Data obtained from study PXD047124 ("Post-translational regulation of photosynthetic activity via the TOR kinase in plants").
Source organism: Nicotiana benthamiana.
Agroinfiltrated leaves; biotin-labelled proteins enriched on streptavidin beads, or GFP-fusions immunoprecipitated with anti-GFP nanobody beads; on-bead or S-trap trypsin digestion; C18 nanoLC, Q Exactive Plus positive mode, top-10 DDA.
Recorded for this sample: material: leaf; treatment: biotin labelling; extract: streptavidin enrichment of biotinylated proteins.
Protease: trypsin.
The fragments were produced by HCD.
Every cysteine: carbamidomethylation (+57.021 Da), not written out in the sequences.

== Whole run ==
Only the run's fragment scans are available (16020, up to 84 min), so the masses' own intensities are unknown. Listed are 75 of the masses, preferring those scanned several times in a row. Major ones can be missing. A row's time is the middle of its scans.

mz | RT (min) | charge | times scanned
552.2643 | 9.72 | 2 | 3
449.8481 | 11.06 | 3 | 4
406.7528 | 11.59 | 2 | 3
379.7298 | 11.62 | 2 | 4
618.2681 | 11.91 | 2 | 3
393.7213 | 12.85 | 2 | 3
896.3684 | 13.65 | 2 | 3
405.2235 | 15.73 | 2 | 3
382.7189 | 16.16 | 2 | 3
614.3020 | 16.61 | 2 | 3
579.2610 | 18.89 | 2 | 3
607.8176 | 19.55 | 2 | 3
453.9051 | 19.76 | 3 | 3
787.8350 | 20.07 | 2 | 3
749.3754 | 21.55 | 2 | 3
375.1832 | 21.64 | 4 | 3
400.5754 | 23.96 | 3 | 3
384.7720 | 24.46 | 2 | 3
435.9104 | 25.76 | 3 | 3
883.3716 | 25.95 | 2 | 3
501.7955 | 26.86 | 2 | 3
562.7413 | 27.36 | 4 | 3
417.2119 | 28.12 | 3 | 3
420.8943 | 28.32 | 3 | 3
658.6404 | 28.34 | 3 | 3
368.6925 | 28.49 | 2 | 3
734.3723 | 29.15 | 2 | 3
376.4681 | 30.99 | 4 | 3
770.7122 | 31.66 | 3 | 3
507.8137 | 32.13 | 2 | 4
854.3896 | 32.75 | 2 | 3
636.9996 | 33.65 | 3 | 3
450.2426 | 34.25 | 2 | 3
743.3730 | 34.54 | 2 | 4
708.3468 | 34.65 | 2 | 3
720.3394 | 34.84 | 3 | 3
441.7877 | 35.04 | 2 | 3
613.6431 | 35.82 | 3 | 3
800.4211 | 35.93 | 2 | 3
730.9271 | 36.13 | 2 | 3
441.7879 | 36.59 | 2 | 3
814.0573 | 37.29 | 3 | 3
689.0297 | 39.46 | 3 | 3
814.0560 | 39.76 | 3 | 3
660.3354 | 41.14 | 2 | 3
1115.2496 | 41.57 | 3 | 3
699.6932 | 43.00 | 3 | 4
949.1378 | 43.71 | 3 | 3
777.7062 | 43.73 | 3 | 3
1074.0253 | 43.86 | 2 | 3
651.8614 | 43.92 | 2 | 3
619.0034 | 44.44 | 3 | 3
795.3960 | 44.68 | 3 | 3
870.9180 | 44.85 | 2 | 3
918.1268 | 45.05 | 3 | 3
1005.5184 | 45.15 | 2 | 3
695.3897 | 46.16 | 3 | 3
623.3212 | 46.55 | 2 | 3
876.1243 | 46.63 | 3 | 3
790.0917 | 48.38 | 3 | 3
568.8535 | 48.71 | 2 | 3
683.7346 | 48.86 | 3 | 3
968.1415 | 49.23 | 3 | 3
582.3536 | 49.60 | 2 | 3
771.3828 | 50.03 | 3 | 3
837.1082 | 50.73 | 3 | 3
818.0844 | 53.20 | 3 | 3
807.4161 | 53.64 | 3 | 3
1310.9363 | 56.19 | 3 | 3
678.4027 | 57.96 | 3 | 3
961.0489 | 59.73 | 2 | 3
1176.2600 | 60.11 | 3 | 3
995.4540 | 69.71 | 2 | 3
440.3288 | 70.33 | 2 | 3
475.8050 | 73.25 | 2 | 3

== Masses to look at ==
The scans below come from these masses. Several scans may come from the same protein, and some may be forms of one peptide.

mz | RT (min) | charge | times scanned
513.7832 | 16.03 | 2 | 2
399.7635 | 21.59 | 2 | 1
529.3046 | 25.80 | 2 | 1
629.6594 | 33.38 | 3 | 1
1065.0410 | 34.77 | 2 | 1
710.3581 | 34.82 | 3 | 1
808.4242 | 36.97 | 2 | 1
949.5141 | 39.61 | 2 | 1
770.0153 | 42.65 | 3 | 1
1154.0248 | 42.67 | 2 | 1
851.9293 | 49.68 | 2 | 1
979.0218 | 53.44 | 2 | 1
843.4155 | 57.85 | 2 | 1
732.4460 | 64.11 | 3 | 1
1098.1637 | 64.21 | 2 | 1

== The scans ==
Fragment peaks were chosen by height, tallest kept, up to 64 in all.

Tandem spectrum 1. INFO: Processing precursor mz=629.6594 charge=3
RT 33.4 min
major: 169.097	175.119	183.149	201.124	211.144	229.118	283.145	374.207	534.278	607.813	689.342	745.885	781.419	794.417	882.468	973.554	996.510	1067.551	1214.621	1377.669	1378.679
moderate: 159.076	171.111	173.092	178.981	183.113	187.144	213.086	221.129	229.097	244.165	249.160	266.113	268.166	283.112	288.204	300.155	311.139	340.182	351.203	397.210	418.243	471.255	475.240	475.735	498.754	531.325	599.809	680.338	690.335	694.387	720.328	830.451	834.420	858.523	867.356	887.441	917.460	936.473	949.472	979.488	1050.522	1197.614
Shortlist:
1) IDAPIYFANTSYIKDR (99%)
Source protein: Sulfate transporter 4.1, chloroplastic-like (LOC104227828, A0A1U7WMG2, Nicotiana sylvestris)
Assignments:
b2: 229.118
y11++: 689.342
y9: 1067.551
internal PI-CO: 183.149
y10: 1214.621
internal PI: 211.144
y8: 996.510
a2: 201.124
y11 13C: 1378.679
y11: 1377.669
y1: 175.119
y10++: 607.813
y6: 781.419
y13++: 794.417
y7: 882.468
internal YF-CO: 283.145
y12++: 745.885
internal PIY: 374.207
y9++: 534.278
internal AP: 169.097
y3: 418.243
y5: 694.387
y4: 531.325
b3: 300.155
y8++: 498.754
internal YF: 311.139
y8-NH3: 979.488
y15++: 887.441
y11-H2O++: 680.338
y9-NH3: 1050.522
b4: 397.210

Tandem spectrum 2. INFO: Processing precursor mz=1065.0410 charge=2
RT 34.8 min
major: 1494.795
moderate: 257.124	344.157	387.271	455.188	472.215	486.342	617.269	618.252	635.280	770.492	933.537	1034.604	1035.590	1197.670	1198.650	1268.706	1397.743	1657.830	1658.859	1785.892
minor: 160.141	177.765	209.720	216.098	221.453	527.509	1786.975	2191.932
Shortlist:
1) NTQQYPEAYTYNGIVIVR (99%)
Source protein: Sulfate transporter 4.1, chloroplastic-like (LOC104227828, A0A1U7WMG2, Nicotiana sylvestris)
Assignments:
y13: 1494.795
y14: 1657.830
b4: 472.215
y11: 1268.706
internal QQ: 257.124
b5: 635.280
y9: 1034.604
b4-NH3: 455.188
y10: 1197.670
b3: 344.157
y4: 486.342
y3: 387.271
y15: 1785.892
y12: 1397.743
b5-H2O: 617.269
y8: 933.537
y7: 770.492
b5-NH3: 618.252
b2: 216.098

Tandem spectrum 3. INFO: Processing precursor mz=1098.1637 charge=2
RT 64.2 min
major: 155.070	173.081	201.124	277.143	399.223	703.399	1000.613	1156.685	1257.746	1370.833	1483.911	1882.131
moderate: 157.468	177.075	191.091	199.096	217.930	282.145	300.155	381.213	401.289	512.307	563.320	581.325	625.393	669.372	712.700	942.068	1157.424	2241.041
Shortlist:
1) SLIPTTVLITGVAILESVGIAK (90%)
Source protein: Sulfate transporter 4.1, chloroplastic-like (LOC104227828, A0A1U7WMG2, Nicotiana sylvestris)
Assignments:
y13: 1257.746
y12: 1156.685
y15: 1483.911
y14: 1370.833
y10: 1000.613
internal PTTV: 399.223
b2: 201.124
y7: 703.399
y19: 1882.131
b5: 512.307
internal PTT: 300.155
internal PTTVLI: 625.393
internal PTT-H2O: 282.145

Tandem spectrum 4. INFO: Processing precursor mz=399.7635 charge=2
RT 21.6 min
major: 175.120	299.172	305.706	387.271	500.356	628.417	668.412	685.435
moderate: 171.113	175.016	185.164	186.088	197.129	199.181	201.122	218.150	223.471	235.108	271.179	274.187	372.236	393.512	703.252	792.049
Shortlist:
1) LGQILVR (98%)
Source protein: Nodal modulator 3 (LOC104221427, A0A1U7VWN5, Nicotiana sylvestris)
Assignments:
y6: 685.435
y4: 500.356
y3: 387.271
y1: 175.120
y5: 628.417
b3: 299.172
y6-NH3: 668.412
b2: 171.113
y2: 274.187
internal GQ: 186.088
a3: 271.179

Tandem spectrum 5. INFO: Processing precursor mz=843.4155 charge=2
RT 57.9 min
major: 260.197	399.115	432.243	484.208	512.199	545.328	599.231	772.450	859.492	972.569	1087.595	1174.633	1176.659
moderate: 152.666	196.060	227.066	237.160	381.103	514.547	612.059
Shortlist:
1) (pyro)-QDDGLSDLSNLLGDLK (99%)
Source protein: SNAP25 homologous protein SNAP33 (LOC104247503, A0A1U7YRJ0, Nicotiana sylvestris)
Assignments:
b4: 399.115
y11: 1174.633
y8: 859.492
b5: 512.199
y4: 432.243
y10: 1087.595
y5: 545.328
y2: 260.197
y9: 972.569
y7: 772.450
b6: 599.231
b4-H2O: 381.103
b2: 227.066

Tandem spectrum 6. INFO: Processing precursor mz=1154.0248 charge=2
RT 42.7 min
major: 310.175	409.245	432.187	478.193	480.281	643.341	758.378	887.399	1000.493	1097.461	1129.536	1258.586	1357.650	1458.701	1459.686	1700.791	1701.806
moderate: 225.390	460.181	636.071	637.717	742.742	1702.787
Shortlist:
1) ESGGFENQTVEELEDYAVYK (90%)
Source protein: SNAP25 homologous protein SNAP33 (LOC104247503, A0A1U7YRJ0, Nicotiana sylvestris)
Assignments:
y10: 1258.586
y11: 1357.650
y12: 1458.701
y2: 310.175
y4: 480.281
y8: 1000.493
y14 13C: 1701.806
y6: 758.378
y3: 409.245
y7: 887.399
y5: 643.341
b5: 478.193
y14: 1700.791
y9: 1129.536
b5-H2O: 460.181

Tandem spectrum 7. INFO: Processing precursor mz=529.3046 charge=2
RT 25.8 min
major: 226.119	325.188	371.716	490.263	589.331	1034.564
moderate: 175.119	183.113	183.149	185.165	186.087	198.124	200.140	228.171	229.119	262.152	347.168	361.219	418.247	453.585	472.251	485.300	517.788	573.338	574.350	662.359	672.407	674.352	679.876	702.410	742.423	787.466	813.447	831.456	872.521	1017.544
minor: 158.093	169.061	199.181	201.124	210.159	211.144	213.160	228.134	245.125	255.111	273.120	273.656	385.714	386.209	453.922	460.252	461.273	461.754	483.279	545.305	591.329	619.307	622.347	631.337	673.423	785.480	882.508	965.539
Shortlist:
1) GQSLVLLGDR (90%)
Source protein: Harpin inducing protein (hin1, Q9M663, Nicotiana tabacum)
Assignments:
y8: 872.521
y1: 175.119
y6: 672.407
y5: 573.338
b2: 186.087
y3: 347.168
b2-NH3: 169.061
a3: 245.125
b3: 273.120
b3-H2O: 255.111
b4: 386.209
y4: 460.252
a2: 158.093

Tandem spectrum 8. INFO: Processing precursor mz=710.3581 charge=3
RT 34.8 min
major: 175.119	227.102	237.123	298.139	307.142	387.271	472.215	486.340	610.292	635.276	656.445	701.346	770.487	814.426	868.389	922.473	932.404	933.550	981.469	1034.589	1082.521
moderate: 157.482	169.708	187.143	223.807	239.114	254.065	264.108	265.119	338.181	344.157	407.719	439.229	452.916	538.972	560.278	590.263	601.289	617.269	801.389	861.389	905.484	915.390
Same neutral mass as scan 2, at another charge and at about the same time. Recurring here: that scan's b3, b4, b5, y3, y4, y7, y8 and y9.
Shortlist:
1) NTQQYPEAYTYNGIVIVR (99%)
Source protein: Sulfate transporter 4.1, chloroplastic-like (LOC104227828, A0A1U7WMG2, Nicotiana sylvestris)
Assignments:
y7: 770.487
y6: 656.445
y8: 933.550
y9: 1034.589
y4: 486.340
b5: 635.276
y1: 175.119
b8: 932.404
b4: 472.215
y3: 387.271
internal YT-CO: 237.123
internal PE: 227.102
internal PEA: 298.139
b8-NH3: 915.390
b5-H2O: 617.269
internal YT: 265.119
b3: 344.157
Probable second peptide in the scan: SLHTLFGDELCK [z=2] - y2 307.142, b3 338.181, b4 439.229, y7 868.389, y8 981.469, y9 1082.521

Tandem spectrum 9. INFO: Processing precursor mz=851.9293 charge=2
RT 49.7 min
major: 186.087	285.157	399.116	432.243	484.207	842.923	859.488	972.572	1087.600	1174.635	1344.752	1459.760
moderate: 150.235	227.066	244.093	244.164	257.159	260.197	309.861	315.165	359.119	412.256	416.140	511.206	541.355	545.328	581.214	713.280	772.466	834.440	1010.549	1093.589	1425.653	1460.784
Against scan 5, the neutral mass is about 17.03 Da heavier. Shared peaks include that scan's y2, y4, y5, y7, y8, y9, y10 and y11. Shifted by that mass: scan 5's b2 to 244.093, b4 to 416.140.
Shortlist:
1) QDDGLSDLSNLLGDLK (99%)
Source protein: SNAP25 homologous protein SNAP33 (LOC104247503, A0A1U7YRJ0, Nicotiana sylvestris)
Assignments:
y11: 1174.635
b4-NH3: 399.116
y4: 432.243
precursor-H2O++: 842.923
y9: 972.572
y8: 859.488
y10: 1087.600
y13: 1344.752
y14: 1459.760
y5: 545.328
y2: 260.197
b4: 416.140
b14-H2O: 1425.653
y7: 772.466
b3: 359.119
b2: 244.093
b7-H2O: 713.280
b2-NH3: 227.066
internal LSN: 315.165

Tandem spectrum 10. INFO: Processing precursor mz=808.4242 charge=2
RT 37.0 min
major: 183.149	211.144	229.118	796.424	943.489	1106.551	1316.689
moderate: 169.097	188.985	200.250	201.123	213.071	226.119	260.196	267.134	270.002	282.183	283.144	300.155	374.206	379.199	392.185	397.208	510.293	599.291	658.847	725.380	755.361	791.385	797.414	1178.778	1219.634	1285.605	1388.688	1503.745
Against scan 1, the neutral mass is about 271.12 Da lighter. Shared peaks include that scan's b2, b3 and b4. Moved by the same mass, divided by the ion's charge: scan 1's y4 to 260.196 (y2 here), y8 to 725.380 (y6 here), y9 to 796.424 (y7 here), y10 to 943.489 (y8 here), y13++ to 658.847 (y11++ here).
Shortlist:
1) IDAPIYFANTSYIK (99%)
Source protein: Sulfate transporter 4.1, chloroplastic-like (LOC104227828, A0A1U7WMG2, Nicotiana sylvestris)
Assignments:
b10: 1106.551
b2: 229.118
internal PI-CO: 183.149
y8: 943.489
y7: 796.424
internal PI: 211.144
y11: 1316.689
y10: 1219.634
b4: 397.208
internal PIY: 374.206
y11++: 658.847
y6: 725.380
a2: 201.123
b3: 300.155
internal AP: 169.097
b5: 510.293
b4-H2O: 379.199
internal API: 282.183
y2: 260.196

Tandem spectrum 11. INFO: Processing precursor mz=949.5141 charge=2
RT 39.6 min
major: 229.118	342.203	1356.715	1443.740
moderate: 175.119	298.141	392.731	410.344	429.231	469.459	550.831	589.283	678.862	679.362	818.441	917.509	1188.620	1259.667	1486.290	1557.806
Shortlist:
1) VELLSPAGDVVSSALSTPR (99%)
Source protein: Nodal modulator 3 (LOC104221427, A0A1U7VWN5, Nicotiana sylvestris)
Assignments:
y14: 1356.715
b2: 229.118
b3: 342.203
y15: 1443.740
y14++ 13C: 679.362
y9: 917.509
y1: 175.119
y14++: 678.862
y13: 1259.667
y12: 1188.620
y8: 818.441

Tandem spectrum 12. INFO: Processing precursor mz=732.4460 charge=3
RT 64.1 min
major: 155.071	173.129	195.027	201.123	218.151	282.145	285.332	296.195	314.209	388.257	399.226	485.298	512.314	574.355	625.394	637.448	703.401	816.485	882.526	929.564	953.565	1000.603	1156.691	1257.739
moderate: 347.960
The same neutral mass as scan 3, in a different charge state and at about the same time. Recurring here: scan 3's b2, b5, y7, y10, y12 and y13.
Shortlist:
1) SLIPTTVLITGVAILESVGIAK (99%)
Source protein: Sulfate transporter 4.1, chloroplastic-like (LOC104227828, A0A1U7WMG2, Nicotiana sylvestris)
Assignments:
b2: 201.123
y8: 816.485
y7: 703.401
a2: 173.129
y10: 1000.603
y4: 388.257
b5: 512.314
y13: 1257.739
y9: 929.564
y6: 574.355
internal PTTV: 399.226
internal PTTVLI: 625.394
y12: 1156.691
b3-H2O: 296.195
b3: 314.209
y2: 218.151

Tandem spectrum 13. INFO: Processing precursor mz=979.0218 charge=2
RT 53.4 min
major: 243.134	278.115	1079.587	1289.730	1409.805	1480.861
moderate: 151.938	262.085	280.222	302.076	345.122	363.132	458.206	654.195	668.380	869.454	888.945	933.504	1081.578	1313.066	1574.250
Shortlist:
1) IEYNFPLPLSNFFQVK isolated at M+1 (90%)
Source protein: Nodal modulator 3 (LOC104221427, A0A1U7VWN5, Nicotiana sylvestris)
Assignments:
y11: 1289.730
y9: 1079.587
b2: 243.134
y7: 869.454
y5: 668.380

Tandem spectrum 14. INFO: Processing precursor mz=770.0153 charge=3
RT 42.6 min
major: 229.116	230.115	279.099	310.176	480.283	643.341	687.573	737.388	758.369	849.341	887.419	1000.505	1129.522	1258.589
Shortlist:
1) ESGGFENQTVEELEDYAVYK isolated at M+1 (90%)
Source protein: SNAP25 homologous protein SNAP33 (LOC104247503, A0A1U7YRJ0, Nicotiana sylvestris)
Assignments:
y7: 887.419
y2: 310.176
y6: 758.369
y8: 1000.505
y10: 1258.589
internal DY: 279.099
y4: 480.283
y5: 643.341
b8: 849.341
internal QT: 230.115

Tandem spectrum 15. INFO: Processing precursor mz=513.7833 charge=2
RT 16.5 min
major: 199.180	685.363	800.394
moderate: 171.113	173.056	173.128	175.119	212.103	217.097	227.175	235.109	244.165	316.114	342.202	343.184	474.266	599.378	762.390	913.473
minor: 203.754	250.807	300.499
Shortlist:
1) ILDPNPTTR (95%)
Source protein: non-specific serine/threonine protein kinase (LOC104223278, A0A1U7VZ00, Nicotiana sylvestris)
Assignments:
y6: 685.363
a2: 199.180
y7: 800.394
y4: 474.266
y1: 175.119
b2: 227.175
internal PN: 212.103
y8: 913.473
y6++: 343.184
b3: 342.202

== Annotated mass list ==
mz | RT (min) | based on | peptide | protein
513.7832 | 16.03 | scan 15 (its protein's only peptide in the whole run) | ILDPNPTTR | non-specific serine/threonine protein kinase (A0A1U7VZ00) (rests on one peptide)
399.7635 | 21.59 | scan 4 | LGQILVR | Nodal modulator 3 (A0A1U7VWN5)
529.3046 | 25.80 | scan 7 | GQSLVLLGDR | hin1
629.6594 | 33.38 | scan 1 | IDAPIYFANTSYIKDR | Sulfate transporter 4.1, chloroplastic-like (A0A1U7WMG2)
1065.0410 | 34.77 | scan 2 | NTQQYPEAYTYNGIVIVR | Sulfate transporter 4.1, chloroplastic-like (A0A1U7WMG2)
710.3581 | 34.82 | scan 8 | NTQQYPEAYTYNGIVIVR | Sulfate transporter 4.1, chloroplastic-like (A0A1U7WMG2)
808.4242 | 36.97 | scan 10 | IDAPIYFANTSYIK | Sulfate transporter 4.1, chloroplastic-like (A0A1U7WMG2)
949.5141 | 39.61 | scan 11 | VELLSPAGDVVSSALSTPR | Nodal modulator 3 (A0A1U7VWN5)
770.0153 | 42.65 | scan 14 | ESGGFENQTVEELEDYAVYK isolated at M+1 | SNAP25 homologous protein SNAP33 (A0A1U7YRJ0)
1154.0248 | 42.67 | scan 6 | ESGGFENQTVEELEDYAVYK | SNAP25 homologous protein SNAP33 (A0A1U7YRJ0)
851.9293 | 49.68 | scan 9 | QDDGLSDLSNLLGDLK | SNAP25 homologous protein SNAP33 (A0A1U7YRJ0)
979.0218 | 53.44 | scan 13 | IEYNFPLPLSNFFQVK isolated at M+1 | Nodal modulator 3 (A0A1U7VWN5)
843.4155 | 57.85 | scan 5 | (pyro)-QDDGLSDLSNLLGDLK | SNAP25 homologous protein SNAP33 (A0A1U7YRJ0)
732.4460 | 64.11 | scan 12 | SLIPTTVLITGVAILESVGIAK | Sulfate transporter 4.1, chloroplastic-like (A0A1U7WMG2)
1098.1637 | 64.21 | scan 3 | SLIPTTVLITGVAILESVGIAK | Sulfate transporter 4.1, chloroplastic-like (A0A1U7WMG2)

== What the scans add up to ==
- Scans 1, 2, 3, 8, 10 and 12: 4 peptides of Sulfate transporter 4.1, chloroplastic-like (LOC104227828, A0A1U7WMG2, Nicotiana sylvestris). These scans cover residues 336-357 and 519-552 of its 712 residues.
- Scans 4, 11 and 13: 3 peptides of Nodal modulator 3 (LOC104221427, A0A1U7VWN5, Nicotiana sylvestris). These scans cover residues 156-174, 860-866 and 1077-1092 of its 1203 residues.
- Scans 5, 6, 9 and 14: 2 peptides of SNAP25 homologous protein SNAP33 (LOC104247503, A0A1U7YRJ0, Nicotiana sylvestris). These scans cover residues 92-111 and 244-259 of its 303 residues.